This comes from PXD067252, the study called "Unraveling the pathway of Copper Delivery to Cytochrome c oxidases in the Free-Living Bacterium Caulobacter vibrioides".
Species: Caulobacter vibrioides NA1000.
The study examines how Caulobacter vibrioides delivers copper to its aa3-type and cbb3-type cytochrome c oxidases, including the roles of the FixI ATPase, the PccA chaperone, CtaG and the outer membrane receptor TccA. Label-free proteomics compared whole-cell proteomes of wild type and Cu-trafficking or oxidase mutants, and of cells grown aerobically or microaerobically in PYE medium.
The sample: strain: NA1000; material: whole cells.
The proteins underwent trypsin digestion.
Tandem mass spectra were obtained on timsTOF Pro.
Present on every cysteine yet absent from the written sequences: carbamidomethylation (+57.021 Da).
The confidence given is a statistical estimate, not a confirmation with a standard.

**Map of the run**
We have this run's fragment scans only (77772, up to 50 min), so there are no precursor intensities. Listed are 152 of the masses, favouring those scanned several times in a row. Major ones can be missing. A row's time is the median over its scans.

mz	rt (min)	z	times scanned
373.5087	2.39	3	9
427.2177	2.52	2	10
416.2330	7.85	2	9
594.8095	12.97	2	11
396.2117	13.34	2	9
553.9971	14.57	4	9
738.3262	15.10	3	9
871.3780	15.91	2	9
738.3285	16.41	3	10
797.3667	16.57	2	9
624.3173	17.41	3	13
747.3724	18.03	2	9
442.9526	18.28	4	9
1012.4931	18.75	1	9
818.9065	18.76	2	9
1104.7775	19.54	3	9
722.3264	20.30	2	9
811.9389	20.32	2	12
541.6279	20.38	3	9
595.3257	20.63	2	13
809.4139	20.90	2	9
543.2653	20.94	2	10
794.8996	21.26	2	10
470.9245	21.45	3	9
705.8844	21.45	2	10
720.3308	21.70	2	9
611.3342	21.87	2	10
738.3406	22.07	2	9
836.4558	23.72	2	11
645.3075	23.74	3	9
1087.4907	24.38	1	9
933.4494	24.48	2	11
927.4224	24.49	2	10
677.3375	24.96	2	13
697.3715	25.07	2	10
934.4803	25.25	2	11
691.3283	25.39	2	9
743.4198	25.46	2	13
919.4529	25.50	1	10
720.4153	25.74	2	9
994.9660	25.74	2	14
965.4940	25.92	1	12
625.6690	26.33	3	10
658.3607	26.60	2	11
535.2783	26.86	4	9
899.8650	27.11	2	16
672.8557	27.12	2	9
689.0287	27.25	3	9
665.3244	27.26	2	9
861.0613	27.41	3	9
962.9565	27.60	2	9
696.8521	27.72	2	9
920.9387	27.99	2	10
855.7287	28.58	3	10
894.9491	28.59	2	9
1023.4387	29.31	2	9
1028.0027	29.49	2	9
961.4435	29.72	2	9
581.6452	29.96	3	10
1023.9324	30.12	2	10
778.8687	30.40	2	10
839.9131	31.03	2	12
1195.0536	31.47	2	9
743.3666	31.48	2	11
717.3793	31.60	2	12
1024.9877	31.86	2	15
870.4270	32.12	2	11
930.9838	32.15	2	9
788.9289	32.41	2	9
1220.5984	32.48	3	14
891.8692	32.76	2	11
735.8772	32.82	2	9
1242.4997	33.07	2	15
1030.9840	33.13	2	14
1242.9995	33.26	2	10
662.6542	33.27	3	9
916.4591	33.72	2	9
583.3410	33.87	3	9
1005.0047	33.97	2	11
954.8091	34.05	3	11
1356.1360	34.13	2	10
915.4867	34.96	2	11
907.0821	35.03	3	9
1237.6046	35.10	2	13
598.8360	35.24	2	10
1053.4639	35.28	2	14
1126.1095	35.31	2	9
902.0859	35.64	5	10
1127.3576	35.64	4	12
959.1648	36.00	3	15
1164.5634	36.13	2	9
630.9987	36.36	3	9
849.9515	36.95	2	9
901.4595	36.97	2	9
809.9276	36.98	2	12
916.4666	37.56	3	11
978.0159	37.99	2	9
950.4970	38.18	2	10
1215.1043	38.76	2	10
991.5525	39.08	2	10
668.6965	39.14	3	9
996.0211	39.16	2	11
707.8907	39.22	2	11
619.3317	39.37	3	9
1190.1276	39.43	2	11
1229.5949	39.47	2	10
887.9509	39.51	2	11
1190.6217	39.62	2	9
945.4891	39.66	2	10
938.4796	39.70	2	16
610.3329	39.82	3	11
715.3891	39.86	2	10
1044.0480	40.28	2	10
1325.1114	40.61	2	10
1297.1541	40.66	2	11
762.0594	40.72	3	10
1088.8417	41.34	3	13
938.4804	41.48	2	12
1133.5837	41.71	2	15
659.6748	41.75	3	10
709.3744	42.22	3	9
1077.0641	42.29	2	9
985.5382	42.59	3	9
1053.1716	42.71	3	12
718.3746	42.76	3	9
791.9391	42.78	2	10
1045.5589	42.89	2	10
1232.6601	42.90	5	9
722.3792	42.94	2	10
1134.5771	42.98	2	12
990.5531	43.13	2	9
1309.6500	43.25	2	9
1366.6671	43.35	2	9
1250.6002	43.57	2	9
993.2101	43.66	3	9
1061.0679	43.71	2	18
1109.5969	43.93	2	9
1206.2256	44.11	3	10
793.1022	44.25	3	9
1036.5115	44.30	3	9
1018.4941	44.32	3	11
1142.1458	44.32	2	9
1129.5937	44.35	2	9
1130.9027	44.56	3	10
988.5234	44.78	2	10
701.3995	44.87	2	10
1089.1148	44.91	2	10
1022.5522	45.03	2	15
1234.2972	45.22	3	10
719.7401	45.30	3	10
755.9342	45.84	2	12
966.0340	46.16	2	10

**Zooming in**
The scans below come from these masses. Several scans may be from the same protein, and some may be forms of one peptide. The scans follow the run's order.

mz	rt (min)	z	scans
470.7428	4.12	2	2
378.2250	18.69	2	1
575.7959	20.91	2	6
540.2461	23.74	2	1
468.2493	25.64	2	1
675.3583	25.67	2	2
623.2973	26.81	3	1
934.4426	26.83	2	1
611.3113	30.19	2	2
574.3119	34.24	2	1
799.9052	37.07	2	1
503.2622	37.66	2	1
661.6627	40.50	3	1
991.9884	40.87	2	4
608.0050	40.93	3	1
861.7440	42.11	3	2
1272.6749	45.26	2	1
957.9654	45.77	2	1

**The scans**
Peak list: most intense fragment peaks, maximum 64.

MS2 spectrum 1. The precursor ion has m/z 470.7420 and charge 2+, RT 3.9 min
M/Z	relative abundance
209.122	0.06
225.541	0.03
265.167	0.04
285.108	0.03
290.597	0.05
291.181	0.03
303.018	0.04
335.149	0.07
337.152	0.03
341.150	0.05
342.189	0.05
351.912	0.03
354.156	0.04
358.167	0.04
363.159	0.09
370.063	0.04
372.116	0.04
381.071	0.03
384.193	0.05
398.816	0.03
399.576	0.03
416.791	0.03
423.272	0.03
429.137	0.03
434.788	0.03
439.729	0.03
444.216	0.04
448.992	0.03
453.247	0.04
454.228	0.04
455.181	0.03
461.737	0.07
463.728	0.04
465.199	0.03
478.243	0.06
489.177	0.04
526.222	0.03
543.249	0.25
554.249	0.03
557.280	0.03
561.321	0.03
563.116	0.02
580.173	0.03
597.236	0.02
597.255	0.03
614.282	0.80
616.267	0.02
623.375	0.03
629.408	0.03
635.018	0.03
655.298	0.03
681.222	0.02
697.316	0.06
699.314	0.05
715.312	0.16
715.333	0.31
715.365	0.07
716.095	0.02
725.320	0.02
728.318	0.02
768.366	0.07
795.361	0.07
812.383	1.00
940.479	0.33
Fragment ions:
y2 +CR 335.149
y4 +AH 543.249
y5 +A 614.282
y6 +T 715.333
y6²⁺ 358.167
y7 +P 812.383
y3-NH3 455.181
y4-NH3 526.222
y5-NH3 597.255
y6-H2O 697.316
y7-NH3 795.361
parent-H2O²⁺ 461.737
parent 940.479
int(PTAAH) 478.243
Candidate: KPTAAHCR (secure, 99%)
Protein: Homoserine kinase (thrB, B8H4W6)

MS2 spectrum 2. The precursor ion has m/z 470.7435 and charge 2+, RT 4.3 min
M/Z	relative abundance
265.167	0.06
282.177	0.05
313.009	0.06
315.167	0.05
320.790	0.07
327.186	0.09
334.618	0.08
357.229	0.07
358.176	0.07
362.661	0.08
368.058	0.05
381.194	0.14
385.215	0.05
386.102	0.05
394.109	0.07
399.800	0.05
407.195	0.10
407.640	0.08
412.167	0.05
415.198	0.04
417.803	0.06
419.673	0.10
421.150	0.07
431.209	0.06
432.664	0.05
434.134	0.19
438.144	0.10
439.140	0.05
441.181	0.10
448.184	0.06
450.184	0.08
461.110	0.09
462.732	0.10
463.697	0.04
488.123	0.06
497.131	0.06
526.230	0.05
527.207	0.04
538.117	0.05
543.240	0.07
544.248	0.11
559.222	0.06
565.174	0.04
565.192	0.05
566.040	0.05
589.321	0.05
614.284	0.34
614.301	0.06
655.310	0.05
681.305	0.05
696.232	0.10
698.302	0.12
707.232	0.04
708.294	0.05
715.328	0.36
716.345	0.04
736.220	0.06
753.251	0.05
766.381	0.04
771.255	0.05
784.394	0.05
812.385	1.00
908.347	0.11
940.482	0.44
Same precursor as scan 1 and at about the same time. Recurring here: scan 1's y4, y5, y6, y6²⁺ and y7.
Fragment ions:
y4 543.240
y5 +A 614.284
y6 +T 715.328
y6²⁺ 358.176
y7 +P 812.385
b7 766.381
y6-NH3 698.302
b6-NH3 589.321
parent 940.482
Candidate: KPTAAHCR (secure, 99%)
Protein: Homoserine kinase (thrB, B8H4W6)

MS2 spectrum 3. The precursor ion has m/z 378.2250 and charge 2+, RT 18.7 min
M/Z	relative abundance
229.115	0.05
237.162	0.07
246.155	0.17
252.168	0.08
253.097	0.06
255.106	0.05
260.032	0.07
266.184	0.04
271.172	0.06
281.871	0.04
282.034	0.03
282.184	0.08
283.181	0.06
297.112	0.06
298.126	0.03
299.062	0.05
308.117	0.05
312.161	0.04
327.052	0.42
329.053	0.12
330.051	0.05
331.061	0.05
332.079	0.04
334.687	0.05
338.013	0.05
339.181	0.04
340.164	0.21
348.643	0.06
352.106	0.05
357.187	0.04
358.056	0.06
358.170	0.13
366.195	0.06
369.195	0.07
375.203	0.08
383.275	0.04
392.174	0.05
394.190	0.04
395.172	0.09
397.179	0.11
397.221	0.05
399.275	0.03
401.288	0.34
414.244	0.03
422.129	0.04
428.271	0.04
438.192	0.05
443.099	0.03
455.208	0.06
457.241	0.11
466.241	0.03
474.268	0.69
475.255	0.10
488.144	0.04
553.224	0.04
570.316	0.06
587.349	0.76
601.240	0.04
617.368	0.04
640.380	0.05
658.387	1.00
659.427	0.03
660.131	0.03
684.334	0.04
Fragment ions: -
Candidate: no peptide assigned

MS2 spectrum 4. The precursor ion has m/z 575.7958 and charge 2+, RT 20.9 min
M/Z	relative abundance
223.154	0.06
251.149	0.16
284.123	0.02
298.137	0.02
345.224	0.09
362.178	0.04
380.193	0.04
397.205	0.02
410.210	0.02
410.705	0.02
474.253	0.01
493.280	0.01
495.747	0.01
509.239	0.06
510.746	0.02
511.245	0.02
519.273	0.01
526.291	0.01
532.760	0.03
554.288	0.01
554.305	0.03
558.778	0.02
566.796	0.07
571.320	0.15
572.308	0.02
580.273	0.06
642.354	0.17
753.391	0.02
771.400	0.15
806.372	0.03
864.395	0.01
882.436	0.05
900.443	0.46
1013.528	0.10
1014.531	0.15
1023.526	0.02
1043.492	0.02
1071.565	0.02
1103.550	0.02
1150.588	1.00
Fragment ions:
y3 +GLR 345.224
y5 +PE 571.320
y6 +A 642.354
y7 +E 771.400
y8 +E 900.443
y9 +L 1013.528
b2 +HL 251.149
b3 +E 380.193
b4 +E 509.239
b5 +A 580.273
b7 +PE 806.372
y7-H2O 753.391
y8-H2O 882.436
b3-H2O 362.178
a2 223.154
parent-H2O²⁺ 566.796
parent 1150.588
int(PEG) 284.123
int(EAP) 298.137
int(PEGL) 397.205
Candidate: HLEEAPEGLR (secure, 99%)
Protein: Xanthine dehydrogenase small subunit (CCNA_02702, A0A0H3CB95)

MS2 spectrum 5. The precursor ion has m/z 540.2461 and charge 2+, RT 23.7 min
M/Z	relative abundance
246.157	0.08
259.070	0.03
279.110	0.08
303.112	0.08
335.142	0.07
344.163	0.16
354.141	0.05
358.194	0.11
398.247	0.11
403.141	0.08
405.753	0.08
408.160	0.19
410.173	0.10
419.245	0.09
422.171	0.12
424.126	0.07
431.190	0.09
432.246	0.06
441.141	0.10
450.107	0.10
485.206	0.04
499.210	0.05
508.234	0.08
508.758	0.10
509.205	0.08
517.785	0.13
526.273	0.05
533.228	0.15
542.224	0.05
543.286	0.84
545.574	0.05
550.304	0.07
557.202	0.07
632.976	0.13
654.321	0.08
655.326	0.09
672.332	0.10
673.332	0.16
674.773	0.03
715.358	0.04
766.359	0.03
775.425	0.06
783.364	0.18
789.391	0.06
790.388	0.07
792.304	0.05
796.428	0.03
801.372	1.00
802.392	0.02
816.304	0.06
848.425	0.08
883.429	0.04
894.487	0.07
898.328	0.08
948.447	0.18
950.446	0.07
Fragment ions:
y2 +AR 246.157
y5 +PAE 543.286
y6 +E 672.332
y7 +E 801.372
y8 +F 948.447
b3 +MFE 408.160
y6-H2O 654.321
y7-H2O 783.364
Candidate: MFEEPAEAR (secure, 99%)
Protein: Small coiled-coil domain protein (CCNA_03403, A0A0H3CC79)

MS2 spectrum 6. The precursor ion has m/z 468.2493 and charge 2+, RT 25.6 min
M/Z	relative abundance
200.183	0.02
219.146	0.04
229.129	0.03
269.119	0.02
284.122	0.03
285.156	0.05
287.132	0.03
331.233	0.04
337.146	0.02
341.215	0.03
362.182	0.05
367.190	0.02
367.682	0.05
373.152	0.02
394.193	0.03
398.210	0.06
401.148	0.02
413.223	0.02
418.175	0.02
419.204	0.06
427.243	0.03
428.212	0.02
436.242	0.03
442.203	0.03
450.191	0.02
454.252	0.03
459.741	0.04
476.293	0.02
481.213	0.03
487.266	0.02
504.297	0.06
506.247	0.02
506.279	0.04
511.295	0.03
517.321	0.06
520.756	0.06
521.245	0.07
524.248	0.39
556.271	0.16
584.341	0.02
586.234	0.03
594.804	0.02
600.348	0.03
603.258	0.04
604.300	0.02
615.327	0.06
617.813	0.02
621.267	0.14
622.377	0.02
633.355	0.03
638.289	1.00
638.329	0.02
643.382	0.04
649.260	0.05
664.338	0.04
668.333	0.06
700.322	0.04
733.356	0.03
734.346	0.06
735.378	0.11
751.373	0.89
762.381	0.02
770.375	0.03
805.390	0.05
Fragment ions:
y4 524.248
y5 +N 638.289
y6 +L 751.373
y2-NH3 287.132
y3-NH3 450.191
y5-NH3 621.267
y6-H2O 733.356
y6-NH3 734.346
y6-H2O²⁺ 367.190
y6-NH3²⁺ 367.682
parent-NH3²⁺ 459.741
int(LNG) 285.156
int(LLN) 341.215
Candidate: ALLNGYER (probable, 90%)
Protein: Homoserine kinase (thrB, B8H4W6)

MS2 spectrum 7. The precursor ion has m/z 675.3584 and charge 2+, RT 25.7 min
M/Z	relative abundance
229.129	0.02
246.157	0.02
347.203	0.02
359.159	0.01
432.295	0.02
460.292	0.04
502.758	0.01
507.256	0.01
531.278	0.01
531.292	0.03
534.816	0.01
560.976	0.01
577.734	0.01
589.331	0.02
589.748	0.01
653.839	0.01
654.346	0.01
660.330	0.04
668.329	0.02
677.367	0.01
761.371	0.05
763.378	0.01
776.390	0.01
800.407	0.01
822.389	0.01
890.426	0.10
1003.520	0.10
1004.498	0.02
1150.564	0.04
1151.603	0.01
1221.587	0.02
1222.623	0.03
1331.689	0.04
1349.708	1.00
Fragment ions:
y2 +AR 246.157
y5 +GVE 531.292
y6 +E 660.330
y7 +T 761.371
y8 +E 890.426
y9 +L 1003.520
y10 +F 1150.564
b3 +KAF 347.203
b4 +L 460.292
b5 +E 589.331
y2-NH3 229.129
a4 432.295
parent 1349.708
Candidate: KAFLETEGVEAR (secure, 99%)
Protein: Xanthine dehydrogenase small subunit (CCNA_02702, A0A0H3CB95)

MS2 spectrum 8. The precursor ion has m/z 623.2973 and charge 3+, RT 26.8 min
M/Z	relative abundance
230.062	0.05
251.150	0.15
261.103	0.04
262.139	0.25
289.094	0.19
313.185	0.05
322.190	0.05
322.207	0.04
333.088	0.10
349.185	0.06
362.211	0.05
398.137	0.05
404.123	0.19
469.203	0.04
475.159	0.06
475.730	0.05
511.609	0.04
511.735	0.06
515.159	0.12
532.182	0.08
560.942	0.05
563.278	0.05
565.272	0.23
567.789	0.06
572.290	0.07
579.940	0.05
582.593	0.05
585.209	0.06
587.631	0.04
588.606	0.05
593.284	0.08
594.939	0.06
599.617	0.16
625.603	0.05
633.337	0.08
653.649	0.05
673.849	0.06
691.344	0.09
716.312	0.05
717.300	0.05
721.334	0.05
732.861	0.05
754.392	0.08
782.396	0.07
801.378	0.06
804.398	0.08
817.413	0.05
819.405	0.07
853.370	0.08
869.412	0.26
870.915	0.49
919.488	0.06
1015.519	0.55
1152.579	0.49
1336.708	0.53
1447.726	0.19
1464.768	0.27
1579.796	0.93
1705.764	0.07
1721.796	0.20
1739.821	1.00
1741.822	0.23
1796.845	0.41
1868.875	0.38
Fragment ions:
y2 +DK 262.139
y5 +AMV 563.278
y6 +Q 691.344
y7 +Q 819.405
y9 +PV 1015.519
y10 +H 1152.579
y11²⁺ +L 633.337
y12 +A 1336.708
y13 +Q 1464.768
y14 +D 1579.796
y15 +C 1739.821
y16 +G 1796.845
y16³⁺ 599.617
b3 +AGC 289.094
b4 +D 404.123
b5 +Q 532.182
b7 +AL 716.312
b8 +H 853.370
b16 1721.796
y7-H2O 801.378
y10-H2O²⁺ 567.789
y13-NH3 1447.726
b5-NH3 515.159
b6-H2O 585.209
a3 261.103
int(LH) 251.150
int(QAL) 313.185
int(ALH) 322.190
int(GCD) 333.088
int(CDQA) 475.159
Candidate: AGCDQALHPVQQAMVDK (secure, 99%)
Protein: Xanthine dehydrogenase small subunit (CCNA_02702, A0A0H3CB95)

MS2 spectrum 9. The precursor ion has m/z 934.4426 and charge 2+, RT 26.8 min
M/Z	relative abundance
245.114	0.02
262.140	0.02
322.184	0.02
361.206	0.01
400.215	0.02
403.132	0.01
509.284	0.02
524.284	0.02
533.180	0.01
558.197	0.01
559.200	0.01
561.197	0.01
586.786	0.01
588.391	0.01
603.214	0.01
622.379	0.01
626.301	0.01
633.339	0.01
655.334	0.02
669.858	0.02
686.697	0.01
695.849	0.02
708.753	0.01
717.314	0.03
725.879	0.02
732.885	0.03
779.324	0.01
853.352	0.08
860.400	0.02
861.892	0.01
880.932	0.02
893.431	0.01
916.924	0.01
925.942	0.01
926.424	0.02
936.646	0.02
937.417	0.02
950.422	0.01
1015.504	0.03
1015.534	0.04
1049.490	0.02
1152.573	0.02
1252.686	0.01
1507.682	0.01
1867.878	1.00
Same neutral mass as scan 8, at another charge and at about the same time. Recurring here: scan 8's b8, y2, y9, y10 and y11²⁺.
Fragment ions:
y2 +DK 262.140
y3 +V 361.206
y9 1015.534
y10 +H 1152.573
y11²⁺ +L 633.339
y13²⁺ +QA 732.885
b6 603.214
b8 +LH 853.352
b9 +P 950.422
b10 +V 1049.490
b14 1507.682
y2-NH3 245.114
y15-NH3²⁺ 861.892
parent-NH3²⁺ 925.942
parent 1867.878
Candidate: AGCDQALHPVQQAMVDK (secure, 99%)
Protein: Xanthine dehydrogenase small subunit (CCNA_02702, A0A0H3CB95)

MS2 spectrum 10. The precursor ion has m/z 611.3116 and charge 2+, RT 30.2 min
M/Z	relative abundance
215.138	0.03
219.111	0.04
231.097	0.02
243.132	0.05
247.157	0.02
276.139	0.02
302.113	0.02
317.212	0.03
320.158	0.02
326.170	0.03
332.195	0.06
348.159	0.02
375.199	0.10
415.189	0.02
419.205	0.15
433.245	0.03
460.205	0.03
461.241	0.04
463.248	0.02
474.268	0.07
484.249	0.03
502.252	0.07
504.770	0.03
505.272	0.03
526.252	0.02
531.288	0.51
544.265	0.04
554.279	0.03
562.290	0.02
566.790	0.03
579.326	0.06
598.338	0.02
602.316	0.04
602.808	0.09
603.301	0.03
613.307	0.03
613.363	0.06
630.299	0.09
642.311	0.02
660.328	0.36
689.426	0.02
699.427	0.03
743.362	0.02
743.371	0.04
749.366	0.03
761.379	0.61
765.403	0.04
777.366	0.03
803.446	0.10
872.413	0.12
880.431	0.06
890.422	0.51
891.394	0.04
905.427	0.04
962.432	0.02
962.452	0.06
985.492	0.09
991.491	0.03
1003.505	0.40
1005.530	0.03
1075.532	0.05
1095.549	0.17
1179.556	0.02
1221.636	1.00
Against scan 7, this peptide measures about 128.09 Da lighter. The peaks in common include scan 7's y5, y6, y7, y8 and y9. Moved by the same mass: scan 7's b3 to 219.111 (b2 here), b4 to 332.195 (b3 here), b5 to 461.241 (b4 here).
Fragment ions:
y3 +EAR 375.199
y4 +V 474.268
y5 +G 531.288
y6 +E 660.328
y7 +T 761.379
y8 +E 890.422
y9 +L 1003.505
y9²⁺ 502.252
b2 +AF 219.111
b3 +L 332.195
b4 +E 461.241
b5 +T 562.290
y6-H2O 642.311
y7-H2O 743.371
y8-H2O 872.413
y9-H2O 985.492
y10-H2O²⁺ 566.790
a4 433.245
int(LE-CO) 215.138
int(ET) 231.097
int(LE) 243.132
Candidate: AFLETEGVEAR (secure, 99%)
Protein: Xanthine dehydrogenase small subunit (CCNA_02702, A0A0H3CB95)

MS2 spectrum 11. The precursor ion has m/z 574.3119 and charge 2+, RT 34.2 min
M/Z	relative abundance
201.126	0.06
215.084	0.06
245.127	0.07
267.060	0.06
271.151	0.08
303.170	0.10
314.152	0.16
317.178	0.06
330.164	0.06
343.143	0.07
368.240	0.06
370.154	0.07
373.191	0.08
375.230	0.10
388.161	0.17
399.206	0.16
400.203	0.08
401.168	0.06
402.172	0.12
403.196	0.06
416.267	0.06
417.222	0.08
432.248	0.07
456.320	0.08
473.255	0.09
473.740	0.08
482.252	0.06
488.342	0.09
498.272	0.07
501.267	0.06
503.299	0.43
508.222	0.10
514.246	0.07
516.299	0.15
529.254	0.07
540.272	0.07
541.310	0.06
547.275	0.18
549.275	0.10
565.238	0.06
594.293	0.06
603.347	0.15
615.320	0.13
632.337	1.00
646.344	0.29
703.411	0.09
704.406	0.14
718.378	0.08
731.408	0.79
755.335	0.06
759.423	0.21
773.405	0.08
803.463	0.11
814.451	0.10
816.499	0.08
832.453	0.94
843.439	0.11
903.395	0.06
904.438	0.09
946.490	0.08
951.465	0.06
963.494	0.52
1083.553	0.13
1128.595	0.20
Fragment ions:
y4 416.267
y5 +S 503.299
y6 +E 632.337
y7 +V 731.408
y8 +T 832.453
y9 +M 963.494
y9²⁺ 482.252
b4 417.222
y6-NH3 615.320
y8-H2O 814.451
y9-NH3²⁺ 473.740
b4-H2O 399.206
b5-H2O 498.272
int(TV) 201.126
Candidate: ALMTVESLGAR (secure, 99%)
Protein: Xanthine dehydrogenase small subunit (CCNA_02702, A0A0H3CB95)

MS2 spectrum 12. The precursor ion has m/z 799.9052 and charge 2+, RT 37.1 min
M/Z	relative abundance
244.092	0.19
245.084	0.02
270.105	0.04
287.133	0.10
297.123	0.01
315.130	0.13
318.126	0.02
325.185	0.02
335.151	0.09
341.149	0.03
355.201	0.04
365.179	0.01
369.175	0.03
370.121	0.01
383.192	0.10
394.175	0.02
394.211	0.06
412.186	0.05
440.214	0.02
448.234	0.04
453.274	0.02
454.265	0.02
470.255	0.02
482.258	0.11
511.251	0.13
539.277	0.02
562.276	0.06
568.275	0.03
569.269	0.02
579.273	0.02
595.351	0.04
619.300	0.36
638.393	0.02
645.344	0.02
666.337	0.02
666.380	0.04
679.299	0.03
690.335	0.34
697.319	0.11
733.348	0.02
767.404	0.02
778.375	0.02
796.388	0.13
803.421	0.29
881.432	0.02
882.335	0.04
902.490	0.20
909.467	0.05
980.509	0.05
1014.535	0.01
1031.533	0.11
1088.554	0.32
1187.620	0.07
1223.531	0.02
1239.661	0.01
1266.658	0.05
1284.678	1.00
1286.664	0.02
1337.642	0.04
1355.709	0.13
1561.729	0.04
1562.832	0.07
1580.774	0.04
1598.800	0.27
Fragment ions:
y2 +CR 335.151
y3 +L 448.234
y4 +N 562.276
y5 +G 619.300
y6 +A 690.335
y7 +L 803.421
y8 +V 902.490
y9 +E 1031.533
y10 +G 1088.554
y11 +V 1187.620
y12 +P 1284.678
y13 +A 1355.709
b3 +GAD 244.092
b4 +A 315.130
b5 +P 412.186
b6 +V 511.251
b7 +G 568.275
b8 +E 697.319
b9 +V 796.388
b10 +L 909.467
b11 +A 980.509
y2-NH3 318.126
y12-H2O 1266.658
b4-H2O 297.123
b5-H2O 394.175
b8-H2O 679.299
b9-H2O 778.375
parent 1598.800
int(APVG) 325.185
int(DAPV) 383.192
int(PVGEVL) 595.351
Candidate: GADAPVGEVLAGNLCR (secure, 99%)
Protein: Xanthine dehydrogenase small subunit (CCNA_02702, A0A0H3CB95)

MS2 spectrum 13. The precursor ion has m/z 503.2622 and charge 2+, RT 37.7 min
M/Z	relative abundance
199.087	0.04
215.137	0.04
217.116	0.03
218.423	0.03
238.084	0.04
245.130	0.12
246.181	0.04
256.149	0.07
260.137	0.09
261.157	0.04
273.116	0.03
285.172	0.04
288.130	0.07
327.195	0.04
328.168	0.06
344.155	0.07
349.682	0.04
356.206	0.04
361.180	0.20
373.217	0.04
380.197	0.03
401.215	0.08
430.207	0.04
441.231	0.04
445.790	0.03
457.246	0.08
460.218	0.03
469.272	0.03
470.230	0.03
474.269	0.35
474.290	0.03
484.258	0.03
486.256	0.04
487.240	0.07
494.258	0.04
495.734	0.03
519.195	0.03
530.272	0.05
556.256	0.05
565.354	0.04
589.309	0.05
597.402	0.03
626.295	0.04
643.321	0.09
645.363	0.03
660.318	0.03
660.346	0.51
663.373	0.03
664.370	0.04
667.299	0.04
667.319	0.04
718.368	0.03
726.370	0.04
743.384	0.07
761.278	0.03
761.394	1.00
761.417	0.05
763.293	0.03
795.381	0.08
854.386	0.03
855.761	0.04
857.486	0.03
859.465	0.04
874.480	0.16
Fragment ions:
y3 +ADR 361.180
y4 +L 474.269
y5 +W 660.346
y6 +T 761.394
y7 +L 874.480
b2 +ML 245.130
y2-NH3 273.116
y3-NH3 344.155
y4-NH3 457.246
y5-NH3 643.321
y6-H2O 743.384
b3-H2O 328.168
parent-H2O²⁺ 494.258
int(LT) 215.137
Candidate: MLTWLADR (secure, 99%)
Protein: Homoserine kinase (thrB, B8H4W6)

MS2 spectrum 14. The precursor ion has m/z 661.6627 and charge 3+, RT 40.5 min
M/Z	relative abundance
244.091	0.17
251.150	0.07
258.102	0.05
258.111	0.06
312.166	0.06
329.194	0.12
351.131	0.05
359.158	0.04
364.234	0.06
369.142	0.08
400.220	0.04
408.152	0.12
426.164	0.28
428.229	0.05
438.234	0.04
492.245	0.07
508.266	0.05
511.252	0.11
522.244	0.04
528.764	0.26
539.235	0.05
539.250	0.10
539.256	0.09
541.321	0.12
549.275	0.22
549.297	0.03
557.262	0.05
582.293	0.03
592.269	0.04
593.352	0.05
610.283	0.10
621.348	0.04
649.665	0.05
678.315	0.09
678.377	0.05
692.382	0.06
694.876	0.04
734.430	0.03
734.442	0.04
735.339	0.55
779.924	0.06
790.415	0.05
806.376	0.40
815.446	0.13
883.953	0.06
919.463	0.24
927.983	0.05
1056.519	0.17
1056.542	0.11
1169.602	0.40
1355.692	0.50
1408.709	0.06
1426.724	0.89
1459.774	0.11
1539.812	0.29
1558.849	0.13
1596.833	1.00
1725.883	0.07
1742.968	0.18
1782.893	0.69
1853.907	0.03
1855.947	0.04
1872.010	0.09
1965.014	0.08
Fragment ions:
y3 +PGR 329.194
y5 +GY 549.275
y6 +E 678.315
y7 +G 735.339
y8 +A 806.376
y9 +L 919.463
y10 +H 1056.519
y10²⁺ 528.764
y11 +L 1169.602
y12 +W 1355.692
y13 +A 1426.724
y14 +L 1539.812
y15 +G 1596.833
y16 +E 1725.883
y17 +G 1782.893
y18 +A 1853.907
b3 +EAG 258.111
b6 +EGL 557.262
y3-NH3 312.166
y13-H2O 1408.709
y15-NH3²⁺ 790.415
b4-H2O 369.142
b5-H2O 426.164
b6-H2O 539.250
b7-H2O 610.283
int(GEG) 244.091
int(LH) 251.150
int(LHL) 364.234
int(GLAW) 428.229
int(AWLH) 508.266
Candidate: EAGEGLAWLHLAGEGYPGR (secure, 99%)
Protein: Homoserine kinase (thrB, B8H4W6)
Another precursor seems to contribute: IEIAVAGFKPEELNVEVK, charge 3, m/z 662.37; its peaks: y13 1459.774, y14 1558.849, y16 1742.968, y17 1872.010

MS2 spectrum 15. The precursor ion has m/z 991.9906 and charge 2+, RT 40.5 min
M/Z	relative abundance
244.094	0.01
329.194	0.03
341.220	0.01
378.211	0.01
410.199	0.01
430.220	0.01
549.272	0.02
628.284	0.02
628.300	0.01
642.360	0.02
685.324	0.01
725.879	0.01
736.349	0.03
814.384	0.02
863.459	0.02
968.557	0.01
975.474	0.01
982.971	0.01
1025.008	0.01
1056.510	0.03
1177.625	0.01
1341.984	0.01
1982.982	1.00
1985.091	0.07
Same neutral mass as scan 14, at another charge and at about the same time. The peaks in common include that scan's y3, y5 and y10.
Fragment ions:
y3 +PGR 329.194
y5 +GY 549.272
y10 1056.510
b7 628.300
b8 +W 814.384
parent-H2O²⁺ 982.971
parent 1982.982
Candidate: EAGEGLAWLHLAGEGYPGR (probable, 90%)
Protein: Homoserine kinase (thrB, B8H4W6)

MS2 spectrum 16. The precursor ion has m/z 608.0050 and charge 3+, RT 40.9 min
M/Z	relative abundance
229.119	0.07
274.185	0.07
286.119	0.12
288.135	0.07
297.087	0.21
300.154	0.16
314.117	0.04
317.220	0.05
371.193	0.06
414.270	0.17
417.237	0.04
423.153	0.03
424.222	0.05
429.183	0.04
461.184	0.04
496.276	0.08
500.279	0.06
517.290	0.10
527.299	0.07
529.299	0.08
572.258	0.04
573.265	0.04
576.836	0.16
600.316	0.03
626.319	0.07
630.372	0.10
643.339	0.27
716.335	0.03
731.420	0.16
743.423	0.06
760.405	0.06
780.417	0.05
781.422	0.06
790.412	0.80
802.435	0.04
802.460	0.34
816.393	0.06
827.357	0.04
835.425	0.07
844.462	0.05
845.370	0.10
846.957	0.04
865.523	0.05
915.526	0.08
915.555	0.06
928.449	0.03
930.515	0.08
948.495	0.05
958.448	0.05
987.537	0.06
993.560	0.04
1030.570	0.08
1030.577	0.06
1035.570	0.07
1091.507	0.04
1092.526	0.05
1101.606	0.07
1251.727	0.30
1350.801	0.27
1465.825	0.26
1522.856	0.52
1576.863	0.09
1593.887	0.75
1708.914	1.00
Fragment ions:
y2 +VR 274.185
y4 +PE 500.279
y8²⁺ 527.299
y9²⁺ +V 576.836
y10 +V 1251.727
y11 +V 1350.801
y12 +D 1465.825
y13 +G 1522.856
y14 +A 1593.887
y15 +D 1708.914
b2 +ID 229.119
b3 +A 300.154
y8-H2O 1035.570
y14-NH3 1576.863
int(GDVV) 371.193
Candidate: IDAGDVVVHLFRPEVR (secure, 99%)
Protein: Ribosomal silencing factor RsfS (rsfS, A0A0H3CCI2)

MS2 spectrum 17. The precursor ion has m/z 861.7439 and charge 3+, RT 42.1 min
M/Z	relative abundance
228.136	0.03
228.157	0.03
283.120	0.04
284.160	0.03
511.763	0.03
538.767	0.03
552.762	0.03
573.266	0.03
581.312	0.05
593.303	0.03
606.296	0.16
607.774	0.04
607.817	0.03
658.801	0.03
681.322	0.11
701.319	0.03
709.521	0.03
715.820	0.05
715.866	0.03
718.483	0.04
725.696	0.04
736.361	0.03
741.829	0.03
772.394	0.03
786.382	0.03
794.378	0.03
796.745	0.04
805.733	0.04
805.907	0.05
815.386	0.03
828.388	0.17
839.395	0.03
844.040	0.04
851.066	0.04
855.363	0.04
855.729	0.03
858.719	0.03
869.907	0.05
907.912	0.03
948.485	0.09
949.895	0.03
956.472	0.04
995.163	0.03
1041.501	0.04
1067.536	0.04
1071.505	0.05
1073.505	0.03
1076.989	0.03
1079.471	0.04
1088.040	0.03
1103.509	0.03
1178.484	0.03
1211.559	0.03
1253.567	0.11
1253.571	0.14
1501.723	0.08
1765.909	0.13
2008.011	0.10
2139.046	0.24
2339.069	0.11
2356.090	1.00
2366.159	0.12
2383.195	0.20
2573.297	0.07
Fragment ions:
y6 681.322
y7 +F 828.388
y9 +NV 1041.501
y11 +PD 1253.571
y21 2356.090
b2 +NL 228.136
y21-NH3 2339.069
b16-NH3²⁺ 869.907
parent-H2O³⁺ 855.729
int(PDNVF) 573.266
Candidate: NLPTGTIHADYFPDNVFFQSN[+0.9840]GK (uncertain, 45%); NLPTGTIHADYFPDNVFFQ[+0.9840]SNGK (outside chance, 10%); another sequence or form (uncertain, 45%)
Protein: Homoserine kinase (thrB, B8H4W6), if the peptide is right

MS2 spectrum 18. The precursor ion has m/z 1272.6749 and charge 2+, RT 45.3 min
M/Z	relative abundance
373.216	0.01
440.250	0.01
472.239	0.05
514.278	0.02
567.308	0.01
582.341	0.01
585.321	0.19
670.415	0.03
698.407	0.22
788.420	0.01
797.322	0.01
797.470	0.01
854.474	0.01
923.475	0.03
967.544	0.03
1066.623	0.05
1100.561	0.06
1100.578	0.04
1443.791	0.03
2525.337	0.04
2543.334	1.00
Fragment ions: -
Candidate: none found

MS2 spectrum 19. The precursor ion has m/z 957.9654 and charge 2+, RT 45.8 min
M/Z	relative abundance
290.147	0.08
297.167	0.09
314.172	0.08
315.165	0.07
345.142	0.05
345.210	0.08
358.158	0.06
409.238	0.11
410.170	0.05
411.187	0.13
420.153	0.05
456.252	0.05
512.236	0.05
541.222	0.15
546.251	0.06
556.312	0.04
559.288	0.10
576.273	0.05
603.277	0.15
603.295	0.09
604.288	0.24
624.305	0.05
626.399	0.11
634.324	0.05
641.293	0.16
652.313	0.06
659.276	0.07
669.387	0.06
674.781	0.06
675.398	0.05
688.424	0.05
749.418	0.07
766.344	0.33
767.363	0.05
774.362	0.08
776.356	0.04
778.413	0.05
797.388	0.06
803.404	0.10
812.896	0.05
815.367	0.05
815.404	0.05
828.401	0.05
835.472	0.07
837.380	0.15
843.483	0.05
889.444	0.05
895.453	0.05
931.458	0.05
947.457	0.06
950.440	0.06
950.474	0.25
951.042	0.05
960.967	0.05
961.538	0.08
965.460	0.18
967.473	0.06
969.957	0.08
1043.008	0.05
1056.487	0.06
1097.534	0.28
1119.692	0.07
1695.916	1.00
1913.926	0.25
Fragment ions:
y2 +DR 290.147
y5 +GQQ 603.277
y6 +Y 766.344
y7 +A 837.380
y8 +L 950.474
y9 +F 1097.534
b3 +ELA 314.172
b8 965.460
y14-NH3²⁺ 828.401
b4-H2O 409.238
b8-H2O 947.457
int(LED) 358.158
int(DFF) 410.170
Candidate: ELALEDFFLAYGQQDR (probable, 90%)
Protein: Xanthine dehydrogenase small subunit (CCNA_02702, A0A0H3CB95)

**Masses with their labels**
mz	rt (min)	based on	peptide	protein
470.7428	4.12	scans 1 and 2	KPTAAHCR	thrB
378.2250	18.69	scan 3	unassigned	-
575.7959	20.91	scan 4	HLEEAPEGLR	Xanthine dehydrogenase small subunit (A0A0H3CB95)
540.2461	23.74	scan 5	MFEEPAEAR	Small coiled-coil domain protein (A0A0H3CC79)
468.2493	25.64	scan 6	ALLNGYER	thrB
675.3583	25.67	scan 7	KAFLETEGVEAR	Xanthine dehydrogenase small subunit (A0A0H3CB95)
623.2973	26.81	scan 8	AGCDQALHPVQQAMVDK	Xanthine dehydrogenase small subunit (A0A0H3CB95)
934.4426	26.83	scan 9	AGCDQALHPVQQAMVDK	Xanthine dehydrogenase small subunit (A0A0H3CB95)
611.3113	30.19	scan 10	AFLETEGVEAR	Xanthine dehydrogenase small subunit (A0A0H3CB95)
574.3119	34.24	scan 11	ALMTVESLGAR	Xanthine dehydrogenase small subunit (A0A0H3CB95)
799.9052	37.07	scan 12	GADAPVGEVLAGNLCR	Xanthine dehydrogenase small subunit (A0A0H3CB95)
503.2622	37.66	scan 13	MLTWLADR	thrB
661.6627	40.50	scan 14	EAGEGLAWLHLAGEGYPGR	thrB
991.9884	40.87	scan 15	EAGEGLAWLHLAGEGYPGR	thrB
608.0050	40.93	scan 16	IDAGDVVVHLFRPEVR	rsfS
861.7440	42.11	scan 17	NLPTGTIHADYFPDNVFFQSN[+0.9840]GK (only a guess)	thrB, if the peptide is right
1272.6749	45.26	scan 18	unassigned	-
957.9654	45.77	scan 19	ELALEDFFLAYGQQDR	Xanthine dehydrogenase small subunit (A0A0H3CB95)

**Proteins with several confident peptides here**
- Scans 1, 2, 6, 13, 14 and 15: 4 peptides of Homoserine kinase (thrB, B8H4W6). These scans cover residues 68-75, 112-138 and 247-254 of its 317 residues. Scan 17 may belong here too.
- Scans 4, 7, 8, 9, 10, 11, 12 and 19: 7 peptides of Xanthine dehydrogenase small subunit (CCNA_02702, A0A0H3CB95). These scans cover residues 81-108, 133-148, 249-258, 331-346 and 463-474 of its 482 residues.